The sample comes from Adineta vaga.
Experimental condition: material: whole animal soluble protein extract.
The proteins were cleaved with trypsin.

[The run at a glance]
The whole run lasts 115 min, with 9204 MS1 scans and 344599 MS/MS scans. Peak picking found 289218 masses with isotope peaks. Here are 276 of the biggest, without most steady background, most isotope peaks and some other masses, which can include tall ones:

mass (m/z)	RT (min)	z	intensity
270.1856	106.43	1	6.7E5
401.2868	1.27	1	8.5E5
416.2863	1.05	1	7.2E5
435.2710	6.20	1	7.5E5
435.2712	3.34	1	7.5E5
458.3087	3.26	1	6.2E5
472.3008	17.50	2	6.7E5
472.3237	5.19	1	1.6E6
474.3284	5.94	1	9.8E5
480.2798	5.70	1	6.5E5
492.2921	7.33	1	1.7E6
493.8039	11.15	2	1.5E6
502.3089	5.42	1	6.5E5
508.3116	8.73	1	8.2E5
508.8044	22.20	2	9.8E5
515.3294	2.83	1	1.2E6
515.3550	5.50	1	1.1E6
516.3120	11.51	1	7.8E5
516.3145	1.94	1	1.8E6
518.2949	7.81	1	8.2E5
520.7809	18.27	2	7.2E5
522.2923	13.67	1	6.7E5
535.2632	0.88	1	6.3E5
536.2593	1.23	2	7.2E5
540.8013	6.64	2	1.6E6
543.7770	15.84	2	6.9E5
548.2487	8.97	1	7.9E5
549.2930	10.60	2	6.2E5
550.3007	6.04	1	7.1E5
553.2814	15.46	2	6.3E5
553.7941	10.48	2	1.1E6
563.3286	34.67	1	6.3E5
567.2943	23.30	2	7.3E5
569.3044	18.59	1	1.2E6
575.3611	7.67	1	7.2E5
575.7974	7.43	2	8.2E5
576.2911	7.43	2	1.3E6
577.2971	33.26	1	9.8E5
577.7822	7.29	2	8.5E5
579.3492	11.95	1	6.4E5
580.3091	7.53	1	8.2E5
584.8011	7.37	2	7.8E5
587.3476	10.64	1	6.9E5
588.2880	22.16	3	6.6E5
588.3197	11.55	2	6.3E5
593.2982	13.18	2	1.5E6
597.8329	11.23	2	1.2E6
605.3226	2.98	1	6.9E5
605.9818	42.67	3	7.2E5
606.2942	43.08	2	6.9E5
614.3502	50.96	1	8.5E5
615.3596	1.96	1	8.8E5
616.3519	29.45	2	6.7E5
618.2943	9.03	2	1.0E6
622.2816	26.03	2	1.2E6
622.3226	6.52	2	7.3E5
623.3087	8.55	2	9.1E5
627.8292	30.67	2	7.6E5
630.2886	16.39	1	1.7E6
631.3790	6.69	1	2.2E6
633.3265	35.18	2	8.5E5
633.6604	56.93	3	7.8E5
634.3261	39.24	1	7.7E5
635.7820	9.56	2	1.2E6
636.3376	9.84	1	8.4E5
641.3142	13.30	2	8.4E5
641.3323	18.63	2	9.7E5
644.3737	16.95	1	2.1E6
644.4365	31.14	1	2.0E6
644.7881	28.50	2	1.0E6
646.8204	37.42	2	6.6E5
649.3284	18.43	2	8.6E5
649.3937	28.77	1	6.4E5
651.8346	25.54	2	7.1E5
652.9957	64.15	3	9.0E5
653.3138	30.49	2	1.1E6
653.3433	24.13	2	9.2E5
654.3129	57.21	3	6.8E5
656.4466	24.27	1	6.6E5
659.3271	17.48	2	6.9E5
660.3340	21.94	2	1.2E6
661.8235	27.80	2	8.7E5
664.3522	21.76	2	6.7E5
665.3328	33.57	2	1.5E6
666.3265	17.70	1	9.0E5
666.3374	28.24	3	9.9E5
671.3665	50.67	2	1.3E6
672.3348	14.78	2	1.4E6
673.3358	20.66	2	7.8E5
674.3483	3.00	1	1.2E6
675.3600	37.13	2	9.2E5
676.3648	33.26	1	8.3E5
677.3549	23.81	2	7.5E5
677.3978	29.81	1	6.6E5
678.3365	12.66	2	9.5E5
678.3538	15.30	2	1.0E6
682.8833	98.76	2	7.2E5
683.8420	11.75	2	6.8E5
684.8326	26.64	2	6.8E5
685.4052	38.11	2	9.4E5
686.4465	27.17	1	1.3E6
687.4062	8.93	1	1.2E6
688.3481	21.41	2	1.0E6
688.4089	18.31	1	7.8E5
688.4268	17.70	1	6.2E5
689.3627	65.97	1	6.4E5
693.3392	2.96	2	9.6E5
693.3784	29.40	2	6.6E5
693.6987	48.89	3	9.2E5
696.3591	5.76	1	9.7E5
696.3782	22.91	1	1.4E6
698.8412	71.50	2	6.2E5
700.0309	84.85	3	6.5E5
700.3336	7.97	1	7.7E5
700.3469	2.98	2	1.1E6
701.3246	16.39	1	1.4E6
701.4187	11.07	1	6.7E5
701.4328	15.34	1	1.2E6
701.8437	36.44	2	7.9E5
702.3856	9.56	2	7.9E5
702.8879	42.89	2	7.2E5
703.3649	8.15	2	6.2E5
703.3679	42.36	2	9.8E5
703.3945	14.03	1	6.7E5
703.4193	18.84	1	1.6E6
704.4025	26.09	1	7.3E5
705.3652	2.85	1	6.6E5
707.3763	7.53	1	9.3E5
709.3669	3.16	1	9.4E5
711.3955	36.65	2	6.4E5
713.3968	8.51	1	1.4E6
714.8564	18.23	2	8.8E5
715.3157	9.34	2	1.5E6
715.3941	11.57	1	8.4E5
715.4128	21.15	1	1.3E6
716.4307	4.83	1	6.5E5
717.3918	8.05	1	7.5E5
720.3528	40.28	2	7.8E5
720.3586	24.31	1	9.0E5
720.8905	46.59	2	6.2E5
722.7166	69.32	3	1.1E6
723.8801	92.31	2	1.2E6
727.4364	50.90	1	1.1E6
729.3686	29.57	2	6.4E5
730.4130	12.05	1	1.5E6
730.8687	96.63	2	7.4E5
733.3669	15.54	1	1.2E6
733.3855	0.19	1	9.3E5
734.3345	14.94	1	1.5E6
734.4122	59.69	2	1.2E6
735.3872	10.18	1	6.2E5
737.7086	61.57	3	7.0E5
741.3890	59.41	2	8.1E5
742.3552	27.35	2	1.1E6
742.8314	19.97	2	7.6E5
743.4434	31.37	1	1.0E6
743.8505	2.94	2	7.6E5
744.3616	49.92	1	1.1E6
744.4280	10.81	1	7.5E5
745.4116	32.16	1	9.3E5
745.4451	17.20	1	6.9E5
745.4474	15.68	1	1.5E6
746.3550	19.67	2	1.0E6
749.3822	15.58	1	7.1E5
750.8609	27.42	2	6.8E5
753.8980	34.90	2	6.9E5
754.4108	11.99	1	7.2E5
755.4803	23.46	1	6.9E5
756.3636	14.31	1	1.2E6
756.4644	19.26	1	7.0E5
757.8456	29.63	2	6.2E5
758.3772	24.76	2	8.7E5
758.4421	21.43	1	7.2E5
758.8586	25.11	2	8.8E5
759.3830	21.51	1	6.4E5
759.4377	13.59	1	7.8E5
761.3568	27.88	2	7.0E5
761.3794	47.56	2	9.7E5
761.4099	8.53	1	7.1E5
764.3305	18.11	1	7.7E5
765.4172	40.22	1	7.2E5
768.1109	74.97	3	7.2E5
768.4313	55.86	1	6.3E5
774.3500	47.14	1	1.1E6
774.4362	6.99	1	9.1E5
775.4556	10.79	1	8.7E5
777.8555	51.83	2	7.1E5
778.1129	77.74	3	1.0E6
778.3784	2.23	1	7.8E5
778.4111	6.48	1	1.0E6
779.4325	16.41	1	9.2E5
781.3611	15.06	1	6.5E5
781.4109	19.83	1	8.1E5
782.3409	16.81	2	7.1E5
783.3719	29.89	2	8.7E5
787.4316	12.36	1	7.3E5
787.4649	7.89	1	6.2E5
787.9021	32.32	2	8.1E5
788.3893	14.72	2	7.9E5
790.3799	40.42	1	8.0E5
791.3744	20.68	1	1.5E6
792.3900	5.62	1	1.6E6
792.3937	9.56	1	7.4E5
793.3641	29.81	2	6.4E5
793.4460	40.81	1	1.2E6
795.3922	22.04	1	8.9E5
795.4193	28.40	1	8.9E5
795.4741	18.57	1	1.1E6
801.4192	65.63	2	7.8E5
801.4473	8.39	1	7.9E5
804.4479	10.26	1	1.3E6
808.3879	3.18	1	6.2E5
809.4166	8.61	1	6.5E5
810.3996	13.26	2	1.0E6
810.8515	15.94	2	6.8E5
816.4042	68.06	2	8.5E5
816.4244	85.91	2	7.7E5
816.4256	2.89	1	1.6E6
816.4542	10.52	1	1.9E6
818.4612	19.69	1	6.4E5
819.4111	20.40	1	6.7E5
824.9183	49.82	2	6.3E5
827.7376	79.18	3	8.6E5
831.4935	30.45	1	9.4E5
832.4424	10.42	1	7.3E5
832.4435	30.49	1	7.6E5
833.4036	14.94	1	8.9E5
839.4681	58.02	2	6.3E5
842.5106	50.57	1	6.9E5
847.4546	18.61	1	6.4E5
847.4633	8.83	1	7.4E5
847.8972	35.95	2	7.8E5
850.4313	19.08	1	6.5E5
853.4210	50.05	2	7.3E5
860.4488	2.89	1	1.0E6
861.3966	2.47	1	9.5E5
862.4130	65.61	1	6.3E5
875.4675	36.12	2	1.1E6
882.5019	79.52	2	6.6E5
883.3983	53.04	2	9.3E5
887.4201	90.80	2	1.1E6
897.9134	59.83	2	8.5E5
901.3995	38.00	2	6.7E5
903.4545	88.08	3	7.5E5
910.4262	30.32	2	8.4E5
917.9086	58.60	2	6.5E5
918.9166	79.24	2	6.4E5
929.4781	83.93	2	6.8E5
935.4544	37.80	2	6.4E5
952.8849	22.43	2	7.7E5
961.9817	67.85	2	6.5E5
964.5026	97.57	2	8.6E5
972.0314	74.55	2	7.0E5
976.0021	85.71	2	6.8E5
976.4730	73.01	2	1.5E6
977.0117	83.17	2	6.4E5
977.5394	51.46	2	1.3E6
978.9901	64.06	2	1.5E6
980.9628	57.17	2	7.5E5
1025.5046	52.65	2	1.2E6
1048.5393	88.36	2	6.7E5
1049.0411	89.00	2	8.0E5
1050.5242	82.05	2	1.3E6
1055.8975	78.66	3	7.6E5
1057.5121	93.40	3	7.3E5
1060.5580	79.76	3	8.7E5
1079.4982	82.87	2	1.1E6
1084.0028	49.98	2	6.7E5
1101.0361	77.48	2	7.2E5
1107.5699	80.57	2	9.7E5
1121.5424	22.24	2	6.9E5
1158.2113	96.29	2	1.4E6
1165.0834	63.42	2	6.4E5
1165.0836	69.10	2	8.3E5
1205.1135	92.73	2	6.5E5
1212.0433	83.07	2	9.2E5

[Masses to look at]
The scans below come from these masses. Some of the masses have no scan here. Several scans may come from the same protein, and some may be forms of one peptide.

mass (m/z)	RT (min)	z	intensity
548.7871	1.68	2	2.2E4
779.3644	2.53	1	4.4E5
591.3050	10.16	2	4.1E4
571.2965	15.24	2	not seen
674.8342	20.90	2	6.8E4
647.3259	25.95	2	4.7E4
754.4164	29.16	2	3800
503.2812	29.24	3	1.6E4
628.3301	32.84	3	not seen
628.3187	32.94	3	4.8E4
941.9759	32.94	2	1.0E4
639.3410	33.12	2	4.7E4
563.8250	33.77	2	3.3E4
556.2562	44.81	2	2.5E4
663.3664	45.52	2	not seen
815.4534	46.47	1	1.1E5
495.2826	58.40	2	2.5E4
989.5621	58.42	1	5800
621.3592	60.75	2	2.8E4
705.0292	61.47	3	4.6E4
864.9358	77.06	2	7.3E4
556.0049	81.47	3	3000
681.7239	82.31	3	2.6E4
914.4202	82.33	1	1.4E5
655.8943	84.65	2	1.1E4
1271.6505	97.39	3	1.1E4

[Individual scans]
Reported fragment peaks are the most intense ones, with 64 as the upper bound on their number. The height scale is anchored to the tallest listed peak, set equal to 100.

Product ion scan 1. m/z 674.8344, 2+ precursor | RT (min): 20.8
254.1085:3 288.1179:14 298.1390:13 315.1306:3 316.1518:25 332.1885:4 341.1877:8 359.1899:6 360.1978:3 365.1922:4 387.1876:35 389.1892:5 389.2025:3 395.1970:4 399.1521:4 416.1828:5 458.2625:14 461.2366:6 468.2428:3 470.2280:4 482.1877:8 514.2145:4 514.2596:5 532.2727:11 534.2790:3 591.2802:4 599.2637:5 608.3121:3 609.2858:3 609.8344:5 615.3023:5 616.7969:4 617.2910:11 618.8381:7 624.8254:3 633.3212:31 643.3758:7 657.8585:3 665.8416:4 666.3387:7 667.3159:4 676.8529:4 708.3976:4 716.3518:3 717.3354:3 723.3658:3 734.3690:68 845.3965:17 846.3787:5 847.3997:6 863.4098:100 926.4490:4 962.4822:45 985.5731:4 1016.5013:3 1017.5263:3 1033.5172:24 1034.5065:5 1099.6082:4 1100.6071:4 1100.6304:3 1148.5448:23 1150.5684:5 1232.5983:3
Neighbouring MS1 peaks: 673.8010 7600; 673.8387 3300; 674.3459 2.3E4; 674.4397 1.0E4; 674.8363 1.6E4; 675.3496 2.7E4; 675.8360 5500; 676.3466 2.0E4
Putative peptide: no reliable match

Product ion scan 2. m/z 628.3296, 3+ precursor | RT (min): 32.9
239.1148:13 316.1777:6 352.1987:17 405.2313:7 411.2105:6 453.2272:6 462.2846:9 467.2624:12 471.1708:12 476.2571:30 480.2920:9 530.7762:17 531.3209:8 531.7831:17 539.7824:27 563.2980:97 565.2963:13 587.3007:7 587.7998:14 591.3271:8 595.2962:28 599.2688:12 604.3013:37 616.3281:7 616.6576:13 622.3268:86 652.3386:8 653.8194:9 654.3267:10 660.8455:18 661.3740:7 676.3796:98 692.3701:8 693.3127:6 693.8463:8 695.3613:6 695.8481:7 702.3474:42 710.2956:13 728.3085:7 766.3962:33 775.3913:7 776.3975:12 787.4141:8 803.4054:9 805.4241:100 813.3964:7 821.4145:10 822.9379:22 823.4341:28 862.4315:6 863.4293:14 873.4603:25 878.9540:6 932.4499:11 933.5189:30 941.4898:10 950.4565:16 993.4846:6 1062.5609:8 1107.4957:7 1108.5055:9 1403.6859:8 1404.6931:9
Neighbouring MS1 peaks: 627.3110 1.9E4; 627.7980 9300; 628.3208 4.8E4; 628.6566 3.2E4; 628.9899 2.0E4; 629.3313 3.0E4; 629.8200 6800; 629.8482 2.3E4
Putative peptide: HTLKPDEEKELGAM[Oxidation]VR[Methyl]
Est. probability: 85%
Protein: SUN domain-containing protein (JYZ213_LOCUS6613, A0A813UQQ2, Adineta steineri)
What each peak is: 805.42 -> y7; 676.38 -> y6; 563.30 -> y5; 622.33 -> p-H2O^3; 702.35 -> y12^2; 604.30 -> b10^2; 766.40 -> y13^2; 933.52 -> y8; 595.30 -> b10-H2O^2; 823.43 -> y14^2+i; 539.78 -> b9^2; 873.46 -> y15^2; 822.94 -> y14^2; 660.85 -> b11^2; 352.20 -> b3; 531.78 -> y9^2; 530.78 -> b9-H2O^2; 950.46 -> b8; 587.80 -> y10-NH3^2; 239.11 -> b2; 471.17 -> internal-PDEE; 599.27 -> internal-PDEEK; 467.26 -> y8^2; 932.45 -> b8-H2O; 654.33 -> y11^2+i; 821.41 -> b7; 462.28 -> b4-H2O; 480.29 -> b4; 803.41 -> b7-H2O; 1404.69 -> y12+i; 653.82 -> y11^2; 1062.56 -> y9; 692.37 -> b6; 1403.69 -> y12; 787.41 -> y7-H2O; 652.34 -> b11-NH3^2; 728.31 -> internal-PDEEKE; 587.30 -> y10-H2O^2; 411.21 -> b7^2

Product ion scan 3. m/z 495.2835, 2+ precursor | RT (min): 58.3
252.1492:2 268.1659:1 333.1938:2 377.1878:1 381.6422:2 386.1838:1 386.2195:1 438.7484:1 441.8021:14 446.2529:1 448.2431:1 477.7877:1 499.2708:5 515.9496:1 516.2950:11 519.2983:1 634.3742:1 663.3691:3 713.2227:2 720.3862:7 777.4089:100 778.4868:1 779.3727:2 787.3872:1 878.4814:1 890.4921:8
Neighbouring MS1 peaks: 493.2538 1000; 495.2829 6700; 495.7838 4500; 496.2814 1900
Putative peptide: VIGGFPMLR
Est. probability: 99%
Protein: Sialate O-acetylesterase domain-containing protein (EDS130_LOCUS28055, A0A814VX74, Adineta ricciae)
What each peak is: 777.41 -> y7; 516.30 -> y4; 890.49 -> y8; 720.39 -> y6; 499.27 -> y4-NH3; 663.37 -> y5

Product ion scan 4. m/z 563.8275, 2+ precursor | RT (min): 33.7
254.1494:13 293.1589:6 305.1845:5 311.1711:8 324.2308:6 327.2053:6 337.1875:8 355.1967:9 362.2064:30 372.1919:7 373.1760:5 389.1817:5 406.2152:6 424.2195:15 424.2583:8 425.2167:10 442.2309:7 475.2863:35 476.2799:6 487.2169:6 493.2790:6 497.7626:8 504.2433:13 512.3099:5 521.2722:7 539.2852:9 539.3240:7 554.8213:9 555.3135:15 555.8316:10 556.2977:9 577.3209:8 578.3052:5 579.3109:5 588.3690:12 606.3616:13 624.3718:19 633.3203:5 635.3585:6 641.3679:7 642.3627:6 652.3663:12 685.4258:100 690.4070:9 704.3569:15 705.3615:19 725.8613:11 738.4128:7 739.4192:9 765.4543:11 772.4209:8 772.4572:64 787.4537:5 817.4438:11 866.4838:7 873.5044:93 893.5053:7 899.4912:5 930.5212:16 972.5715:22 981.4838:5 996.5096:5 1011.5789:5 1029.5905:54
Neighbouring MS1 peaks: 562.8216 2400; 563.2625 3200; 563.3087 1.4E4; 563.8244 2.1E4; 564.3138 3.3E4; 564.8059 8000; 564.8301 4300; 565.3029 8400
Putative peptide: PGVTSPIIGASK
Est. probability: 99%
Protein: NADP-dependent oxidoreductase domain-containing protein (OKA104_LOCUS33577, A0A814P1V1, Adineta steineri)
What each peak is: 685.43 -> y7; 873.50 -> y9; 772.46 -> y8; 1029.59 -> y11; 475.29 -> y5; 362.21 -> y4; 972.57 -> y10; 624.37 -> a7; 555.31 -> p-NH3^2; 424.22 -> b5-H2O; 254.15 -> b3; 588.37 -> y6; 652.37 -> b7; 765.45 -> b8; 355.20 -> b4; 539.29 -> b6; 554.82 -> p-H2O^2; 337.19 -> b4-H2O; 442.23 -> b5; 521.27 -> b6-H2O; 893.51 -> b10; 327.21 -> a4; 324.23 -> internal-PII; 1011.58 -> y11-H2O; 305.18 -> y3

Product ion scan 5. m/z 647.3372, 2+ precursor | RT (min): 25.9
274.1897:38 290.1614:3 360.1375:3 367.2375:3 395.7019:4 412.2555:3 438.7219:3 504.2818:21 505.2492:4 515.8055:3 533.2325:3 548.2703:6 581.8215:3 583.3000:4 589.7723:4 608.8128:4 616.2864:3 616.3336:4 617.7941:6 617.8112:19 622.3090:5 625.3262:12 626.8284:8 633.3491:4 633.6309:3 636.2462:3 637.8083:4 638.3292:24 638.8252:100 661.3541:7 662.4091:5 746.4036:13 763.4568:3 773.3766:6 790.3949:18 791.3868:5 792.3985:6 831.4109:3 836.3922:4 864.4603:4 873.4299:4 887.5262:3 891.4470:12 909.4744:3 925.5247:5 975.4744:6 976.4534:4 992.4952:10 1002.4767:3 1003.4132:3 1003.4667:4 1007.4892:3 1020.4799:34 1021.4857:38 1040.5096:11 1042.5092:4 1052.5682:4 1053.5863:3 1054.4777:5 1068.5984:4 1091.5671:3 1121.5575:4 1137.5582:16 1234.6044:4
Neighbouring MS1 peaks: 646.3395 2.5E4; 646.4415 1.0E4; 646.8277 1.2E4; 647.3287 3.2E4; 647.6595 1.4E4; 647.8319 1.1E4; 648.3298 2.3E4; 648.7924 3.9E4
Putative peptide: no confident match

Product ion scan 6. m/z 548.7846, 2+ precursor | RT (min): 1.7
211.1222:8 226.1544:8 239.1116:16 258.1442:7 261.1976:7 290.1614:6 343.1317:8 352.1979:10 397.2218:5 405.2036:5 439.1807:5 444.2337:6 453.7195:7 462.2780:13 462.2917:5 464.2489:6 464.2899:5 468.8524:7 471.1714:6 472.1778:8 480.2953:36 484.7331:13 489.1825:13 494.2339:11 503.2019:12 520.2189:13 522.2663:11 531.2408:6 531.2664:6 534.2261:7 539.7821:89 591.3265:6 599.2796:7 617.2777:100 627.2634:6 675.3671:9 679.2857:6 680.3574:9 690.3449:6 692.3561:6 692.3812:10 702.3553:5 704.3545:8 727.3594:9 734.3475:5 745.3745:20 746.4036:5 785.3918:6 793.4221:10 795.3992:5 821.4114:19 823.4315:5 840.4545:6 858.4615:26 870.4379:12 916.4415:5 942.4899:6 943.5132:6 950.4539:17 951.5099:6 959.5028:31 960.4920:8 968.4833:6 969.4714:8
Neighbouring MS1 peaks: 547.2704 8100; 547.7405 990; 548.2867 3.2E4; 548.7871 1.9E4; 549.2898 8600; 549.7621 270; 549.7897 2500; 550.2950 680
Compared with scan 2, this peptide measures about 786.41 Da lighter. Recurring here: scan 2's b2, b3, b4, b6, b7 and b8. Moved by the same mass: that scan's y12 to 617.28 (y5 here).
Putative peptide: HTLKPDEEK
Est. probability: 99%
Protein: SUN domain-containing protein (JYZ213_LOCUS6613, A0A813UQQ2, Adineta steineri)
What each peak is: 617.28 -> y5; 539.78 -> p-H2O^2; 480.30 -> b4; 959.50 -> y8; 858.46 -> y7; 745.37 -> y6; 821.41 -> b7; 950.45 -> b8; 239.11 -> b2; 462.28 -> b4-H2O; 520.22 -> y4; 503.20 -> y4-NH3; 793.42 -> a7; 692.38 -> b6; 352.20 -> b3; 727.36 -> y6-H2O; 211.12 -> a2; 226.15 -> internal-KP; 258.14 -> y2-H2O; 942.49 -> y8-NH3; 840.45 -> y7-H2O; 471.17 -> internal-PDEE; 405.20 -> y3

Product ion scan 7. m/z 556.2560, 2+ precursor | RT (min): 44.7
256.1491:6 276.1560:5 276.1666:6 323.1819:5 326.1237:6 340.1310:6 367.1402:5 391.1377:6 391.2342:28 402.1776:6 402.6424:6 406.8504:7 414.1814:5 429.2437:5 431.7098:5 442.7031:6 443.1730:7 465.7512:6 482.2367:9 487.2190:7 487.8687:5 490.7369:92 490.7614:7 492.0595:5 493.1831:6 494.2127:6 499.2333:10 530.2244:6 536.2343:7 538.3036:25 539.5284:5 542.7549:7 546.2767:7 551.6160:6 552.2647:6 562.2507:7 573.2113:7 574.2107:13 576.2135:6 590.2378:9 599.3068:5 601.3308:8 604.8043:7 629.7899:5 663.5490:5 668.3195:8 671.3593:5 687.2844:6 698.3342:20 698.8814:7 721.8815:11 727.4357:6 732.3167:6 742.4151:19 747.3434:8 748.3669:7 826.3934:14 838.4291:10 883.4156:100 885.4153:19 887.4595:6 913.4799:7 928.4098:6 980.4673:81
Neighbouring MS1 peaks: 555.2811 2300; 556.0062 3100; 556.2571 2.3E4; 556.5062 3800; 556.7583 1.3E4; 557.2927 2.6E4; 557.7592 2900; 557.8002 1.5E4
Putative peptide: MPGQC[Carbamidomethyl]FPFK
Est. probability: 99%
Protein: SUN domain-containing protein (JYZ213_LOCUS6613, A0A813UQQ2, Adineta steineri)
What each peak is: 883.42 -> y7; 490.74 -> y8^2; 980.47 -> y8; 391.23 -> y3; 538.30 -> y4; 698.33 -> y5; 826.39 -> y6; 574.21 -> b5; 590.24 -> internal-PGQC[Carbamidomethyl]F; 443.17 -> internal-PGQC[Carbamidomethyl]; 414.18 -> b4

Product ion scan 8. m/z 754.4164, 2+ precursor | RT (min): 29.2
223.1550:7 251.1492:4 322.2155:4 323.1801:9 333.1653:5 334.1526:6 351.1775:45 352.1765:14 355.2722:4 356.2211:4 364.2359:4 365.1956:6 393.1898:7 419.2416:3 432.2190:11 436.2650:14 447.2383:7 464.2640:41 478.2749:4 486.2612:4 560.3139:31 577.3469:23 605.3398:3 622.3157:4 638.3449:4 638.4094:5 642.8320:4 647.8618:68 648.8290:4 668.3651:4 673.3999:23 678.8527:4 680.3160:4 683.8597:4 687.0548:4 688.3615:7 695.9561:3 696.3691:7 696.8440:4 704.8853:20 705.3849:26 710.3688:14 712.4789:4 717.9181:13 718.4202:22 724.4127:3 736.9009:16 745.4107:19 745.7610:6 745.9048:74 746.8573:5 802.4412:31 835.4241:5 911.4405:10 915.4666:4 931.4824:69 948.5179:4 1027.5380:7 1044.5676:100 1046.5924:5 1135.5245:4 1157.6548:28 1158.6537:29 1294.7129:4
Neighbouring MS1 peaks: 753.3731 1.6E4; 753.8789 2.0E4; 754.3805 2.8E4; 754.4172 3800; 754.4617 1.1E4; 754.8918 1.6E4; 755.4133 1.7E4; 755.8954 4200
Putative peptide: VNHLIEELKQER
Est. probability: 60%
Could also be: VHNLIEELKQER, probability 15%
What each peak is (first sequence): 1044.57 -> y8; 745.90 -> p-NH3^2; 931.48 -> y7; 647.86 -> y10^2; 351.18 -> b3; 464.26 -> b4; 802.44 -> y6; 560.31 -> y4; 1158.65 -> y9+i; 1157.65 -> y9; 705.38 -> y11^2+i; 673.40 -> y5; 577.35 -> b5; 704.89 -> y11^2; 745.41 -> p-H2O^2; 436.27 -> a4; 432.22 -> y3; 323.18 -> a3; 223.16 -> internal-HL-CO; 1027.54 -> y8-NH3; 447.24 -> b4-NH3; 696.37 -> y11-NH3^2; 365.20 -> internal-NHL; 334.15 -> b3-NH3; 333.17 -> b3-H2O; 835.42 -> b7; 251.15 -> internal-HL; 948.52 -> b8; 364.24 -> internal-HLI; 1294.71 -> y10; 478.27 -> internal-NHLI; 356.22 -> internal-LIE

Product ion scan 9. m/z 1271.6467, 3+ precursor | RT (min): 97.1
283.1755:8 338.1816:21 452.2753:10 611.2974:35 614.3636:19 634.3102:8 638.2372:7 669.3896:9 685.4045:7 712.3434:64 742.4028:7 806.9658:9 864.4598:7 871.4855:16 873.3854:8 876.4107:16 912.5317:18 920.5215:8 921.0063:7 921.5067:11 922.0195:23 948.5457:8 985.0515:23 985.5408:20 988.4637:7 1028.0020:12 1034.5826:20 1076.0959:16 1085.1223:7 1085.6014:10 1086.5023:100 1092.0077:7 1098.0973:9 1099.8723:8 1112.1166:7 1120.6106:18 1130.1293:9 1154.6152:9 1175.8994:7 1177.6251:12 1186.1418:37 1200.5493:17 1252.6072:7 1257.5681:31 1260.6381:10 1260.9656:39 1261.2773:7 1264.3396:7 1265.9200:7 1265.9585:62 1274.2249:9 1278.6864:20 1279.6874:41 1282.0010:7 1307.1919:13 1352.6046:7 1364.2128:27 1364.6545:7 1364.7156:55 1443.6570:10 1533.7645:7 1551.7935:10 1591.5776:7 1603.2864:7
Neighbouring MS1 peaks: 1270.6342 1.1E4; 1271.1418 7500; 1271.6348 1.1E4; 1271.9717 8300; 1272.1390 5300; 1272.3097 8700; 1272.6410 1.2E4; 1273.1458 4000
Putative peptide: FKPQIANVPLVEYIEVQVTSNWGNPNYTC[Carbamidomethyl]LYR
Est. probability: 90%
Protein: a variant or close relative of SUN domain-containing protein (JYZ213_LOCUS6613, A0A813UQQ2, Adineta steineri)
What each peak is: 1086.50 -> y8; 712.34 -> y5; 1265.96 -> p-NH3^3; 1364.72 -> b24^2+i; 611.30 -> y4; 1257.57 -> y10; 1364.21 -> b24^2; 985.05 -> b17^2; 338.18 -> y2; 1278.69 -> b22^2; 1034.58 -> b18^2; 614.36 -> b5; 1200.55 -> y9; 1076.10 -> b19-H2O^2; 871.49 -> b15^2; 1307.19 -> b23^2; 921.51 -> b16^2+i; 1443.66 -> y11; 806.97 -> b14^2; 873.39 -> y14^2; 921.01 -> b16^2; 685.40 -> b6; 1085.12 -> b19^2; 1092.01 -> y18-H2O^2

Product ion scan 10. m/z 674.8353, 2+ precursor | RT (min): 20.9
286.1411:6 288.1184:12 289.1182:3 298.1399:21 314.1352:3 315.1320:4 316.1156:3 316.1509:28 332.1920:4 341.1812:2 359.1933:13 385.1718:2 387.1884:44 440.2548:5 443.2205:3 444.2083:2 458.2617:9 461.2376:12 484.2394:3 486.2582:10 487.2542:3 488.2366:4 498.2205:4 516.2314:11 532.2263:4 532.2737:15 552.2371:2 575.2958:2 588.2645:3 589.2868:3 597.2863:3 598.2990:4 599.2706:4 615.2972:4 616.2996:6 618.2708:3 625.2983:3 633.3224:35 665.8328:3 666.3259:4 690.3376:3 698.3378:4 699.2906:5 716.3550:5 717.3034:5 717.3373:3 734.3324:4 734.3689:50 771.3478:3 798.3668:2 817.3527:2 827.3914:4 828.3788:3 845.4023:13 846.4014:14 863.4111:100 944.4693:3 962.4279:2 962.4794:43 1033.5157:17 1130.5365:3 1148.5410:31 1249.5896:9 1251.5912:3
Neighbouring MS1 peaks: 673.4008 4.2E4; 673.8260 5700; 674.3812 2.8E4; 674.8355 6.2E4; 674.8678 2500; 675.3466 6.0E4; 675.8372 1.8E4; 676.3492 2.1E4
Putative peptide: unknown

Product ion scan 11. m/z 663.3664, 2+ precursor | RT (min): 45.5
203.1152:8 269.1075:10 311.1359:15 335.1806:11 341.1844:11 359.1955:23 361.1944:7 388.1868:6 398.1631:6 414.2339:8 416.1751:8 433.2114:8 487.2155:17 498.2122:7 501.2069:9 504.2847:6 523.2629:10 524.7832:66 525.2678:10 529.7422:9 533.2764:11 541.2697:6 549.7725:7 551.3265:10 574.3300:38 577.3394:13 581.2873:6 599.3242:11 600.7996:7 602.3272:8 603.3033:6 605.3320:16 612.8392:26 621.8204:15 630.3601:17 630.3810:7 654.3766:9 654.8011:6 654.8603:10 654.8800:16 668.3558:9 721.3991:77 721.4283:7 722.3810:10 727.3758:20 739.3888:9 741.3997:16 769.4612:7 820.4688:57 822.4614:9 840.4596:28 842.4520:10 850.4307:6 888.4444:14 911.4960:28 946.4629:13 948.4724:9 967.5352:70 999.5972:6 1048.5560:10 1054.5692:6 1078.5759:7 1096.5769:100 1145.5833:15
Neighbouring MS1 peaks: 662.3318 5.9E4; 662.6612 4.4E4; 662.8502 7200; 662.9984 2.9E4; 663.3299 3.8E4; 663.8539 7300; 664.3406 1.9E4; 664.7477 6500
Putative peptide: TKEFVFNLATR
Est. probability: 99%
Protein: Flavin reductase like domain-containing protein (EDS130_LOCUS28317, A0A815Q0X7, Adineta ricciae)
What each peak is: 1096.58 -> y9; 721.40 -> y6; 967.54 -> y8; 820.47 -> y7; 574.33 -> y5; 612.84 -> y10^2; 359.20 -> b3; 605.33 -> b5; 341.18 -> b3-H2O; 1078.58 -> y9-H2O; 504.28 -> internal-KEFV

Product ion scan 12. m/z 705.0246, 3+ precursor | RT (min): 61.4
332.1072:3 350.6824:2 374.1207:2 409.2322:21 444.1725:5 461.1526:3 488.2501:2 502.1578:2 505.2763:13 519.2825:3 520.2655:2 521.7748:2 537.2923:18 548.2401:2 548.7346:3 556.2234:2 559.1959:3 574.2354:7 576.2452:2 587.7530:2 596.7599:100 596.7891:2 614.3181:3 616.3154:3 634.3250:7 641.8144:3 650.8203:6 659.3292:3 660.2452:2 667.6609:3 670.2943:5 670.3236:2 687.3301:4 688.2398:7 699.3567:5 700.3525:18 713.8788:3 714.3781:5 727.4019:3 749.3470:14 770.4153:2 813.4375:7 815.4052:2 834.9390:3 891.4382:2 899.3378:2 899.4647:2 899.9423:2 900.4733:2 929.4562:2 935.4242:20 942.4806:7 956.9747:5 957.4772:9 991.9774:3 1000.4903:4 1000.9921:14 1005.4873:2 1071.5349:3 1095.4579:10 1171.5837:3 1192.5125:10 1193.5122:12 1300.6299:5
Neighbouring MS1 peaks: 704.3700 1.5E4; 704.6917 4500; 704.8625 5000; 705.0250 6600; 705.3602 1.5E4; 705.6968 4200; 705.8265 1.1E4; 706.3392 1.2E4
Putative peptide: LSEDEVK[Carbamidomethyl]ALEELYQPHR
Est. probability: 70%
Protein: NADP-dependent oxidoreductase domain-containing protein (OKA104_LOCUS33577, A0A814P1V1, Adineta steineri), if the peptide is right
What each peak is: 409.23 -> y3; 700.35 -> y5; 537.29 -> y4; 957.48 -> y15^2+i; 942.48 -> y7; 574.24 -> b5; 813.44 -> y6; 650.82 -> b11^2; 956.97 -> y15^2; 1300.63 -> b11; 1000.49 -> y16^2; 1171.58 -> b10; 991.98 -> y16-NH3^2; 641.81 -> b11-H2O^2; 519.28 -> y4-H2O; 461.15 -> internal-SEDE; 834.94 -> y13^2; 332.11 -> internal-SED; 929.46 -> b8; 520.27 -> y4-NH3; 350.68 -> y5^2; 556.22 -> b5-H2O; 521.77 -> b9^2; 374.12 -> internal-EDE; 770.42 -> y12^2

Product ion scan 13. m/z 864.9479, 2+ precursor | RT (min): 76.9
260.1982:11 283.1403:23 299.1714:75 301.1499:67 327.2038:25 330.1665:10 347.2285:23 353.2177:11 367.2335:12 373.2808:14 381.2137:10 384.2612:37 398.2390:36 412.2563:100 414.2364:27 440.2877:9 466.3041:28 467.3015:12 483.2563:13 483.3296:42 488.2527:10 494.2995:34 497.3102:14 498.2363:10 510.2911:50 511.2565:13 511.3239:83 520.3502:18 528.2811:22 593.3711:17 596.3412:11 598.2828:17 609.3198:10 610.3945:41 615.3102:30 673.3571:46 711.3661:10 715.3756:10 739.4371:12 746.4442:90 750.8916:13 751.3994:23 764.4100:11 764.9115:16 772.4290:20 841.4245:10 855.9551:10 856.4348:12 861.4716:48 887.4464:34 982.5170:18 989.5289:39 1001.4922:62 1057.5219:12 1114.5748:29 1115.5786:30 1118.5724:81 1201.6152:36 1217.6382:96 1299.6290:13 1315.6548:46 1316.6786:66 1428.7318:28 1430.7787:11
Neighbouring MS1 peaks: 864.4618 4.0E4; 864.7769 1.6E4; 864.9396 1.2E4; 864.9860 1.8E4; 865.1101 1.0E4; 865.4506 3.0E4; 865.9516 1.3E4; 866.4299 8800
Putative peptide: NSVLNSLNDVYYSLK
Est. probability: 99%
Protein: a variant or close relative of SUN domain-containing protein (JYZ213_LOCUS6613, A0A813UQQ2, Adineta steineri)
What each peak is: 301.15 -> b3; 1001.49 -> y8; 510.29 -> y4; 673.36 -> y5; 1315.65 -> y11; 1201.62 -> y10; 887.45 -> y7; 1115.58 -> y9+i; 615.31 -> b6; 1114.57 -> y9; 1428.73 -> y12; 414.24 -> b4; 327.20 -> internal-VLN; 347.23 -> y3; 283.14 -> b3-H2O; 528.28 -> b5; 772.43 -> y6; 598.28 -> b6-NH3; 764.91 -> y13^2+i; 511.26 -> b5-NH3; 856.43 -> p-NH3^2; 764.41 -> y13^2; 260.20 -> y2; 855.96 -> p-H2O^2; 711.37 -> b7-NH3

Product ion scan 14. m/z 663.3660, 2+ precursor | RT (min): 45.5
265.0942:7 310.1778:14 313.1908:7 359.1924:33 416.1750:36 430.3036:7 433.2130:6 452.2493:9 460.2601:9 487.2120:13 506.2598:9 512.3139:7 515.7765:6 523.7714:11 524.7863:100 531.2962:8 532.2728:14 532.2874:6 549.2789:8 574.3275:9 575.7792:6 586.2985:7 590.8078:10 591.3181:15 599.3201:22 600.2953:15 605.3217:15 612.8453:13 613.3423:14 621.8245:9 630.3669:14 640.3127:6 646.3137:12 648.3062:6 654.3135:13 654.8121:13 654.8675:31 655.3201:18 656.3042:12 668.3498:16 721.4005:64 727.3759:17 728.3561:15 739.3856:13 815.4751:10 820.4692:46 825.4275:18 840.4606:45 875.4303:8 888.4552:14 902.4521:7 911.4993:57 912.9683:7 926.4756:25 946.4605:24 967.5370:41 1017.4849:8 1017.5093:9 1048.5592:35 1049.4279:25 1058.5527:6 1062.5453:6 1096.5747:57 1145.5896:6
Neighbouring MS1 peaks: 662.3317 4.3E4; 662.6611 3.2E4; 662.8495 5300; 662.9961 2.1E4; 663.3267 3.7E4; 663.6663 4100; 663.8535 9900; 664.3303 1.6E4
Same precursor as scan 11 and at about the same time. Recurring here: that scan's b3, b5, y5, y6, y7, y8, y9 and y10^2.
Putative peptide: TKEFVFNLATR
Est. probability: 99%
Protein: Flavin reductase like domain-containing protein (EDS130_LOCUS28317, A0A815Q0X7, Adineta ricciae)
What each peak is: 721.40 -> y6; 1096.57 -> y9; 820.47 -> y7; 967.54 -> y8; 359.19 -> b3; 605.32 -> b5; 613.34 -> y10^2+i; 612.85 -> y10^2; 506.26 -> b4; 574.33 -> y5

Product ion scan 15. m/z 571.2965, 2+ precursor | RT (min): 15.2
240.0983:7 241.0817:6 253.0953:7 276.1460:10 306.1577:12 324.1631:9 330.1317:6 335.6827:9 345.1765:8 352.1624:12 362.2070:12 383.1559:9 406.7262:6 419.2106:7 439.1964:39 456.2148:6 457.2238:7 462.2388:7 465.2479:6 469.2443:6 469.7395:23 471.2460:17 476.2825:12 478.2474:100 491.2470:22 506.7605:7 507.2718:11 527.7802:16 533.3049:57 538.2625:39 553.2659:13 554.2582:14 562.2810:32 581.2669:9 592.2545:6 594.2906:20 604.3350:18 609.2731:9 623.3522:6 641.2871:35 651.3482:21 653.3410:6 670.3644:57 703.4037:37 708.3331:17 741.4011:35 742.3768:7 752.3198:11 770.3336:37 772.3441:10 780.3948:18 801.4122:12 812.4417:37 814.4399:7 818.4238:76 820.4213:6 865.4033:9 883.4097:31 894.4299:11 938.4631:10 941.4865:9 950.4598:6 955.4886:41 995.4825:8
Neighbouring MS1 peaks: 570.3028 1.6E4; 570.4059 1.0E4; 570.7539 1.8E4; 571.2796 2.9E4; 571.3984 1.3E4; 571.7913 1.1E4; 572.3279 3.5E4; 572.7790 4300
Putative peptide: SVHDVLENTK
Est. probability: 99%
Protein: SUN domain-containing protein (JYZ213_LOCUS6613, A0A813UQQ2, Adineta steineri)
What each peak is: 478.25 -> y8^2; 818.42 -> y7; 955.49 -> y8; 439.20 -> b4; 538.26 -> b5; 703.40 -> y6; 562.28 -> p-H2O^2; 469.74 -> y8-NH3^2; 491.25 -> y4; 651.35 -> b6; 780.39 -> b7; 604.34 -> y5; 527.78 -> y9^2; 801.41 -> y7-NH3; 306.16 -> b3-H2O; 362.21 -> y3; 352.16 -> internal-VHD; 894.43 -> b8; 938.46 -> y8-NH3; 324.16 -> b3; 345.18 -> y3-NH3; 995.48 -> b9; 253.10 -> internal-HD; 469.24 -> y8-H2O^2; 465.25 -> internal-HDVL; 623.35 -> a6

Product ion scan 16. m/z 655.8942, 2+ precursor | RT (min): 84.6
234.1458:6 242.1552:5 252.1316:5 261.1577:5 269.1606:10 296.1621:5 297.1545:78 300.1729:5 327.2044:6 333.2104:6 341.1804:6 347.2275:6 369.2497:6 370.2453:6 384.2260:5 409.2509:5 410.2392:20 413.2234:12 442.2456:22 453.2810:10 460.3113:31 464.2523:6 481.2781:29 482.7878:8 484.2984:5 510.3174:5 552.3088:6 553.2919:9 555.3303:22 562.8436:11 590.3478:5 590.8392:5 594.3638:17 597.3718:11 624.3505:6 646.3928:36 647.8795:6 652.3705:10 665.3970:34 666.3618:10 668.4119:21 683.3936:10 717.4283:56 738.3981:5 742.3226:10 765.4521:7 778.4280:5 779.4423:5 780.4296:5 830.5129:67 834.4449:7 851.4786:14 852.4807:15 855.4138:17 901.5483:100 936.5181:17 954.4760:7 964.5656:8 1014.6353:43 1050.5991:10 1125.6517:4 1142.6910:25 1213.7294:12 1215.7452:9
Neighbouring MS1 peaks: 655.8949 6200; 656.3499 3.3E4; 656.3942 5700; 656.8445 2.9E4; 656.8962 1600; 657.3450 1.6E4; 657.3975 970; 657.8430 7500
Putative peptide: PAQLALAWLLSK
Est. probability: 85%
Could also be: PAQLALAWILSK, probability 15%
Protein: NADP-dependent oxidoreductase domain-containing protein (OKA104_LOCUS33577, A0A814P1V1, Adineta steineri)
What each peak is (first sequence): 901.55 -> y8; 297.15 -> b3; 830.51 -> y7; 717.43 -> y6; 1014.64 -> y9; 646.39 -> y5; 665.40 -> b7; 460.31 -> y4; 481.28 -> b5; 1142.69 -> y10; 442.25 -> internal-ALAW; 410.24 -> b4; 594.36 -> b6; 851.48 -> b8; 1213.73 -> y11; 562.84 -> y10-H2O^2; 453.28 -> a5; 269.16 -> a3; 964.57 -> b9; 834.44 -> b8-NH3; 464.25 -> b5-NH3; 369.25 -> internal-LALA; 347.23 -> y3; 234.15 -> y2; 384.23 -> internal-AQLA; 300.17 -> internal-WL

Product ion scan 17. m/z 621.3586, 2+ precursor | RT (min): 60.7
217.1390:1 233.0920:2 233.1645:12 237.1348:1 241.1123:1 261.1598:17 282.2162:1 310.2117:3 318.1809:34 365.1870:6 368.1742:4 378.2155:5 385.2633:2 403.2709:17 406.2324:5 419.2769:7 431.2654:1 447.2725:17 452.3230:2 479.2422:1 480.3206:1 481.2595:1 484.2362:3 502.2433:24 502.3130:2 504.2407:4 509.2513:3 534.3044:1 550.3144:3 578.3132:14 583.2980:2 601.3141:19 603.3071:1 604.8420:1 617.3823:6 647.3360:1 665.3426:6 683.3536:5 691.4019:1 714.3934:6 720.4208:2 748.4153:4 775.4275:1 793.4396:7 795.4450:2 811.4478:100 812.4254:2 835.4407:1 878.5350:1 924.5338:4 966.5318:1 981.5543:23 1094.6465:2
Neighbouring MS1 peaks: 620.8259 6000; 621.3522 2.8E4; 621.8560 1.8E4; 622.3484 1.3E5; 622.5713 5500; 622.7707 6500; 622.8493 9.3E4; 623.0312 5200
Putative peptide: FLGIPIVHMSK
Est. probability: 99%
Protein: SUN domain-containing protein (JYZ213_LOCUS6613, A0A813UQQ2, Adineta steineri)
What each peak is: 811.45 -> y7; 318.18 -> b3; 502.24 -> y4; 981.55 -> y9; 601.31 -> y5; 403.27 -> a4; 447.27 -> internal-PIVH; 261.16 -> b2; 578.31 -> internal-PIVHM; 233.16 -> a2; 793.44 -> y7-H2O; 714.39 -> y6; 665.34 -> internal-PIVHMS; 365.19 -> y3; 406.23 -> y7^2; 368.17 -> internal-VHM; 924.53 -> y8; 484.24 -> y4-H2O; 310.21 -> internal-PIV; 1094.65 -> y10; 583.30 -> y5-H2O; 431.27 -> b4; 481.26 -> internal-IVHM; 237.13 -> internal-VH

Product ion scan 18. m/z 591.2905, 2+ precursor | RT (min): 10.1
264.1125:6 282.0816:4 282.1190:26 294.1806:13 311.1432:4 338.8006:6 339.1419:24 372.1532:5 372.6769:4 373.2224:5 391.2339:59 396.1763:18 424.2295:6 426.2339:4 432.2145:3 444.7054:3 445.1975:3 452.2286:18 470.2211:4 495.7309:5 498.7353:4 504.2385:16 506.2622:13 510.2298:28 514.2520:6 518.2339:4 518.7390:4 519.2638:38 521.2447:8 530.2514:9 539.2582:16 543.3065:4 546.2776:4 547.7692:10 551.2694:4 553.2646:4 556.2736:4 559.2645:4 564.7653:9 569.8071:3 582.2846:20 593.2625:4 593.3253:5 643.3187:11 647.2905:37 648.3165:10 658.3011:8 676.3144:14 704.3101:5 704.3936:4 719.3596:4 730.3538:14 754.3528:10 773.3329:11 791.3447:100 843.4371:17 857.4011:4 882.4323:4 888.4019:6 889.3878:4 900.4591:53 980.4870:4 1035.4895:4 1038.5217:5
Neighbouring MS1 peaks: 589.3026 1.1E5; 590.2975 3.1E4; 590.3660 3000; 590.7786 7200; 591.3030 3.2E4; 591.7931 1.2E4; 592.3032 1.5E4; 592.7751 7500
Putative peptide: SGHGLSHDPFK
Est. probability: 99%
Protein: Flavin reductase like domain-containing protein (EDS130_LOCUS28317, A0A815Q0X7, Adineta ricciae)
What each peak is: 791.34 -> b8; 391.23 -> y3; 900.46 -> y8; 519.26 -> y9^2; 282.12 -> b3; 339.14 -> b4; 582.28 -> p-H2O^2; 396.18 -> b8^2; 452.23 -> b5; 843.44 -> y7; 539.26 -> b6; 730.35 -> y6; 676.31 -> b7; 294.18 -> y2; 506.26 -> y4; 773.33 -> b8-H2O; 643.32 -> y5; 547.77 -> y10^2; 658.30 -> b7-H2O; 521.24 -> b6-H2O; 424.23 -> a5; 264.11 -> b3-H2O; 888.40 -> b9; 373.22 -> y3-H2O; 518.74 -> b10^2+i; 518.23 -> b10^2; 444.71 -> b9^2

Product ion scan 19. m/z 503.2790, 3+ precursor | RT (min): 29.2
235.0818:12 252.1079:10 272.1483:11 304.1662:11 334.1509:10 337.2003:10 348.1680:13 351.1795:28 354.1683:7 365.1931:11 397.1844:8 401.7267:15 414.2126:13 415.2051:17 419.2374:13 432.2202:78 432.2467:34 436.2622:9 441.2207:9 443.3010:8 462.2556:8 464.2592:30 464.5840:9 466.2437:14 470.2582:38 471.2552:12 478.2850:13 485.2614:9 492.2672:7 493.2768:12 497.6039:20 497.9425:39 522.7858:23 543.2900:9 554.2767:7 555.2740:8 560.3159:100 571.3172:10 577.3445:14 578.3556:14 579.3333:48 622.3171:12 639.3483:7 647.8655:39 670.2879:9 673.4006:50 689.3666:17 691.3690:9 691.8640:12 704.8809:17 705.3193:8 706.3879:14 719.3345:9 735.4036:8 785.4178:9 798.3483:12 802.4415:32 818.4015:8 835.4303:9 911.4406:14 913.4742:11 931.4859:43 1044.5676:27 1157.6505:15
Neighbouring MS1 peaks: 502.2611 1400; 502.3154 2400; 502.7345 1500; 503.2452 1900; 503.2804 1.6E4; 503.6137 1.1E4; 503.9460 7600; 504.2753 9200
Putative peptide: VHNLIEELKQER
Est. probability: 90%
Could also be: VNHLIEELKQER, probability 10%
Protein: SUN domain-containing protein (JYZ213_LOCUS6613, A0A813UQQ2, Adineta steineri)
What each peak is (first sequence): 560.32 -> y4; 432.22 -> y3; 673.40 -> y5; 579.33 -> y9^2; 931.49 -> y7; 470.26 -> y11^3; 802.44 -> y6; 464.26 -> b4; 351.18 -> b3; 1044.57 -> y8; 522.79 -> y8^2; 497.60 -> p-NH3^3; 704.88 -> y11^2; 689.37 -> b6-NH3; 1157.65 -> y9; 401.73 -> y6^2; 466.24 -> y7^2; 706.39 -> b6; 577.34 -> b5; 414.21 -> y3-H2O; 272.15 -> y4-NH3^2; 913.47 -> y7-H2O; 365.19 -> internal-HNL; 304.17 -> y2; 252.11 -> internal-HN; 334.15 -> b3-NH3; 337.20 -> y5^2; 835.43 -> b7; 543.29 -> y4-NH3; 485.26 -> internal-LIEE; 785.42 -> y6-NH3; 818.40 -> b7-NH3

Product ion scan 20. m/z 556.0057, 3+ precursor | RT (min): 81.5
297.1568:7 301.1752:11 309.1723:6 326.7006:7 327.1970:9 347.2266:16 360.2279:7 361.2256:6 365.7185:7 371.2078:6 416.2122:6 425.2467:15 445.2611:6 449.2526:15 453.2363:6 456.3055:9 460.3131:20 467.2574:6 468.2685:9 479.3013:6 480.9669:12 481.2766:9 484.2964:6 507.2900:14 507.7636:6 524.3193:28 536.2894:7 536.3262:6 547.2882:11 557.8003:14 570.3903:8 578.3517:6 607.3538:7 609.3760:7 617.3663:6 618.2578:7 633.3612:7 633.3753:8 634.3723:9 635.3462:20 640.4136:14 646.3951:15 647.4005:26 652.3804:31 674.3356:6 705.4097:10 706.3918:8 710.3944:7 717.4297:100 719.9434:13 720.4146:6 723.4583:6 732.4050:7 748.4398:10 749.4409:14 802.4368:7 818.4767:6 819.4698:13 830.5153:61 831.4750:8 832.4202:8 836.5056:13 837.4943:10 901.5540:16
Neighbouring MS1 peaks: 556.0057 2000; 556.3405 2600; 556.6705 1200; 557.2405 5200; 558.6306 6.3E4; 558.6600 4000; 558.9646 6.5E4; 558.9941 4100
Relative to scan 16, the neutral mass is about 355.22 Da heavier. Recurring here: that scan's y3, y4, y5, y6, y7 and y8. Shifted by that mass: that scan's b3 to 652.38 (b6 here), b5 to 836.51 (b8 here).
Putative peptide: QVKPAQLALAWLLSK
Est. probability: 65%
Could also be: QVKPAQLALAWILSK, probability 35%
Protein: NADP-dependent oxidoreductase domain-containing protein (OKA104_LOCUS33577, A0A814P1V1, Adineta steineri)
What each peak is (first sequence): 717.43 -> y6; 830.52 -> y7; 652.38 -> b6; 524.32 -> b5; 635.35 -> b6-NH3; 460.31 -> y4; 347.23 -> y3; 901.55 -> y8; 646.40 -> y5; 507.29 -> b5-NH3; 836.51 -> b8; 819.47 -> b8-NH3; 719.94 -> y13^2; 748.44 -> b7-NH3; 634.37 -> b6-H2O; 481.28 -> internal-PAQLA; 297.16 -> internal-PAQ; 371.21 -> internal-LAW; 484.30 -> internal-LAWL

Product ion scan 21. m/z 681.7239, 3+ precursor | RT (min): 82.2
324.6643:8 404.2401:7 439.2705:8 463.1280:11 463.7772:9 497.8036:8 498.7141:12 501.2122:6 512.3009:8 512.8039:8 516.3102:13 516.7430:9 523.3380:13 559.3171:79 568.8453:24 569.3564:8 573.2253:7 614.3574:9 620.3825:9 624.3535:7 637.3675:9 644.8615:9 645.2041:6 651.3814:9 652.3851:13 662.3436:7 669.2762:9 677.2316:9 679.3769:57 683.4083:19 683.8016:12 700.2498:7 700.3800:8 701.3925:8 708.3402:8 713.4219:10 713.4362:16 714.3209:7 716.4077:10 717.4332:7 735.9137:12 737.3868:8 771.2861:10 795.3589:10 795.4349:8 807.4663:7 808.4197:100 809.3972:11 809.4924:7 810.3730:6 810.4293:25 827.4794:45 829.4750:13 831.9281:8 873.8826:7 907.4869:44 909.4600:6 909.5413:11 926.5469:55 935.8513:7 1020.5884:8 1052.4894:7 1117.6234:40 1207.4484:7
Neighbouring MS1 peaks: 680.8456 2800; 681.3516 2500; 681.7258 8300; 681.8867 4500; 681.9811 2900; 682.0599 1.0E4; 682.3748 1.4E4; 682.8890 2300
Putative peptide: FKPQLVNVPIVEYIEVR
Est. probability: 99%
Protein: a variant or close relative of SUN domain-containing protein (JYZ213_LOCUS6613, A0A813UQQ2, Adineta steineri)
What each peak is: 808.42 -> y6; 559.32 -> y9^2; 679.38 -> y5; 926.55 -> b8; 827.48 -> b7; 907.49 -> y7; 1117.62 -> y9; 568.85 -> b10^2; 713.44 -> b6; 516.31 -> y4; 463.78 -> b8^2; 651.38 -> internal-PQLVNV; 512.80 -> b9^2+i; 512.30 -> b9^2; 662.34 -> y5-NH3

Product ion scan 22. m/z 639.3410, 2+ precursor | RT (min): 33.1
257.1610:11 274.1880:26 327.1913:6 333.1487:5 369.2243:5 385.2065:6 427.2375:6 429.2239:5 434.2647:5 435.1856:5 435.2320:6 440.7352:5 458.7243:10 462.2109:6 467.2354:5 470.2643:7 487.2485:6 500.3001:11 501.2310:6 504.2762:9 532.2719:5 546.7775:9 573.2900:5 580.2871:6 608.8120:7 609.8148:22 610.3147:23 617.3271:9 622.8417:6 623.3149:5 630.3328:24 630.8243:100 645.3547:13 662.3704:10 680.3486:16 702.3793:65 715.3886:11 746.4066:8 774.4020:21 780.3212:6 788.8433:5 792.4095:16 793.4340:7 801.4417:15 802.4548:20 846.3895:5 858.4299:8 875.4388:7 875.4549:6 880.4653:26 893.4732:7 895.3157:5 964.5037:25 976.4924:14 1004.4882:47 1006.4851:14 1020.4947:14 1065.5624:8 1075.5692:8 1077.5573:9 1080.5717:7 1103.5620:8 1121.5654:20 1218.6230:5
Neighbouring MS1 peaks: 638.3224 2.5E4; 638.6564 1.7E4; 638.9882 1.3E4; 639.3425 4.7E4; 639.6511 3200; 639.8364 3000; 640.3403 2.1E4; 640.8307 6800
Putative peptide: RPMFIETEVR
Est. probability: 99%
Protein: SUN domain-containing protein (JYZ213_LOCUS6613, A0A813UQQ2, Adineta steineri)
What each peak is: 630.82 -> p-NH3^2; 1004.49 -> b8; 274.19 -> y2; 630.33 -> p-H2O^2; 774.40 -> b6; 1121.57 -> y9; 976.49 -> a8; 645.35 -> b5; 257.16 -> y2-NH3; 504.28 -> y4; 858.43 -> b7-NH3; 746.41 -> y6; 1075.57 -> a9; 1103.56 -> b9; 875.44 -> b7; 893.47 -> y7; 875.45 -> y7-H2O; 385.21 -> b3; 487.25 -> y4-NH3; 532.27 -> b4; 429.22 -> b7-H2O^2

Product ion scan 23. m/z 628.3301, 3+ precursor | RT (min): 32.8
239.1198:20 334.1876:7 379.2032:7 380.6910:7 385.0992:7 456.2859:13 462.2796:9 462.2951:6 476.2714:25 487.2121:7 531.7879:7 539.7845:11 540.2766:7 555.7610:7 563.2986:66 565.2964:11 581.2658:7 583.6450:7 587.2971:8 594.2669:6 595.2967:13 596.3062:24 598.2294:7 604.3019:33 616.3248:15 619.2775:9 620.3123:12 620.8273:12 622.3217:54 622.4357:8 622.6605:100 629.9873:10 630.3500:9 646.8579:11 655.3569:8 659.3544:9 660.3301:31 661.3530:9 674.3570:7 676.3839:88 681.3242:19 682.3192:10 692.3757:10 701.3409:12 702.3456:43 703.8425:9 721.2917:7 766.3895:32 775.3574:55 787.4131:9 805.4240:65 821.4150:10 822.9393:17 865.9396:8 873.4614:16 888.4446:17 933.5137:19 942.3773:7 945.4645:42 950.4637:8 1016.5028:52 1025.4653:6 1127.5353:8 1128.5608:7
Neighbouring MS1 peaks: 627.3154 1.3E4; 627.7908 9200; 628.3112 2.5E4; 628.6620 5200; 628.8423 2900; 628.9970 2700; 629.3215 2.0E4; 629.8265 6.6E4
The same precursor as scan 2 and at about the same time. The peaks in common include that scan's y6, y7, y8, y9^2, y12^2, y13^2, y14^2 and y15^2.
Putative peptide: HTLKPDEEKELGAM[Oxidation]VR[Methyl]
Est. probability: 85%
Protein: SUN domain-containing protein (JYZ213_LOCUS6613, A0A813UQQ2, Adineta steineri)
What each peak is: 622.66 -> p-NH3^3; 676.38 -> y6; 563.30 -> y5; 805.42 -> y7; 622.32 -> p-H2O^3; 702.35 -> y12^2; 604.30 -> b10^2; 766.39 -> y13^2; 596.31 -> y10^2; 933.51 -> y8; 822.94 -> y14^2; 873.46 -> y15^2; 595.30 -> b10-H2O^2; 539.78 -> b9^2; 692.38 -> b6; 821.42 -> b7; 462.28 -> b4-H2O; 787.41 -> y7-H2O; 659.35 -> y6-NH3; 950.46 -> b8; 587.30 -> y10-H2O^2; 674.36 -> b6-H2O; 334.19 -> b3-H2O; 531.79 -> y9^2

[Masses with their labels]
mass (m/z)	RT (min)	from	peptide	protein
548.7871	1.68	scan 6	HTLKPDEEK	SUN domain-containing protein (A0A813UQQ2)
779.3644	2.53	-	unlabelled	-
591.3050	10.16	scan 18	SGHGLSHDPFK	Flavin reductase like domain-containing protein (A0A815Q0X7)
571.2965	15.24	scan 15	SVHDVLENTK	SUN domain-containing protein (A0A813UQQ2)
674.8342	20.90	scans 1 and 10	unlabelled	-
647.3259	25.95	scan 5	unlabelled	-
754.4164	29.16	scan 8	VNHLIEELKQER (uncertain)	-
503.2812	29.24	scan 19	VHNLIEELKQER	SUN domain-containing protein (A0A813UQQ2)
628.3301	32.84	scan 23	HTLKPDEEKELGAM[Oxidation]VR[Methyl]	SUN domain-containing protein (A0A813UQQ2)
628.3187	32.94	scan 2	HTLKPDEEKELGAM[Oxidation]VR[Methyl]	SUN domain-containing protein (A0A813UQQ2)
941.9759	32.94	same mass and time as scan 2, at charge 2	HTLKPDEEKELGAM[Oxidation]VR[Methyl]	SUN domain-containing protein (A0A813UQQ2)
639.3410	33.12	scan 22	RPMFIETEVR	SUN domain-containing protein (A0A813UQQ2)
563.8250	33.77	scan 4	PGVTSPIIGASK	NADP-dependent oxidoreductase domain-containing protein (A0A814P1V1)
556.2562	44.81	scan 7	MPGQC[Carbamidomethyl]FPFK	SUN domain-containing protein (A0A813UQQ2)
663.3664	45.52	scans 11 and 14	TKEFVFNLATR	Flavin reductase like domain-containing protein (A0A815Q0X7)
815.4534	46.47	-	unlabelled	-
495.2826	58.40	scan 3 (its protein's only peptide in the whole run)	VIGGFPMLR	Sialate O-acetylesterase domain-containing protein (A0A814VX74) (rests on one peptide)
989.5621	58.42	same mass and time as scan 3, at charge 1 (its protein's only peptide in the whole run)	VIGGFPMLR	Sialate O-acetylesterase domain-containing protein (A0A814VX74) (rests on one peptide)
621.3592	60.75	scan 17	FLGIPIVHMSK	SUN domain-containing protein (A0A813UQQ2)
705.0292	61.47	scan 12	LSEDEVK[Carbamidomethyl]ALEELYQPHR (uncertain)	NADP-dependent oxidoreductase domain-containing protein (A0A814P1V1), if the peptide is right
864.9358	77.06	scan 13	NSVLNSLNDVYYSLK	a variant or close relative of SUN domain-containing protein (A0A813UQQ2)
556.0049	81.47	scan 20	QVKPAQLALAWLLSK (I or L uncertain)	NADP-dependent oxidoreductase domain-containing protein (A0A814P1V1)
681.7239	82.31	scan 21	FKPQLVNVPIVEYIEVR	a variant or close relative of SUN domain-containing protein (A0A813UQQ2)
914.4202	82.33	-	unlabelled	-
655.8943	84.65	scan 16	PAQLALAWLLSK	NADP-dependent oxidoreductase domain-containing protein (A0A814P1V1)
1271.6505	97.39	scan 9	FKPQIANVPLVEYIEVQVTSNWGNPNYTC[Carbamidomethyl]LYR	a variant or close relative of SUN domain-containing protein (A0A813UQQ2)

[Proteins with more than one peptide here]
- Scans 2, 6, 7, 9, 13, 15, 17, 19, 21, 22 and 23: 10 peptides of SUN domain-containing protein (JYZ213_LOCUS6613, A0A813UQQ2, Adineta steineri) or of its close relatives.
- Scans 4, 16 and 20: 3 peptides of NADP-dependent oxidoreductase domain-containing protein (OKA104_LOCUS33577, A0A814P1V1, Adineta steineri). These scans cover residues 254-280 of its 316 residues. Scan 12 may belong here too.
- Scans 11, 14 and 18: 2 peptides of Flavin reductase like domain-containing protein (EDS130_LOCUS28317, A0A815Q0X7, Adineta ricciae). These scans cover residues 11-21 and 76-86 of its 223 residues.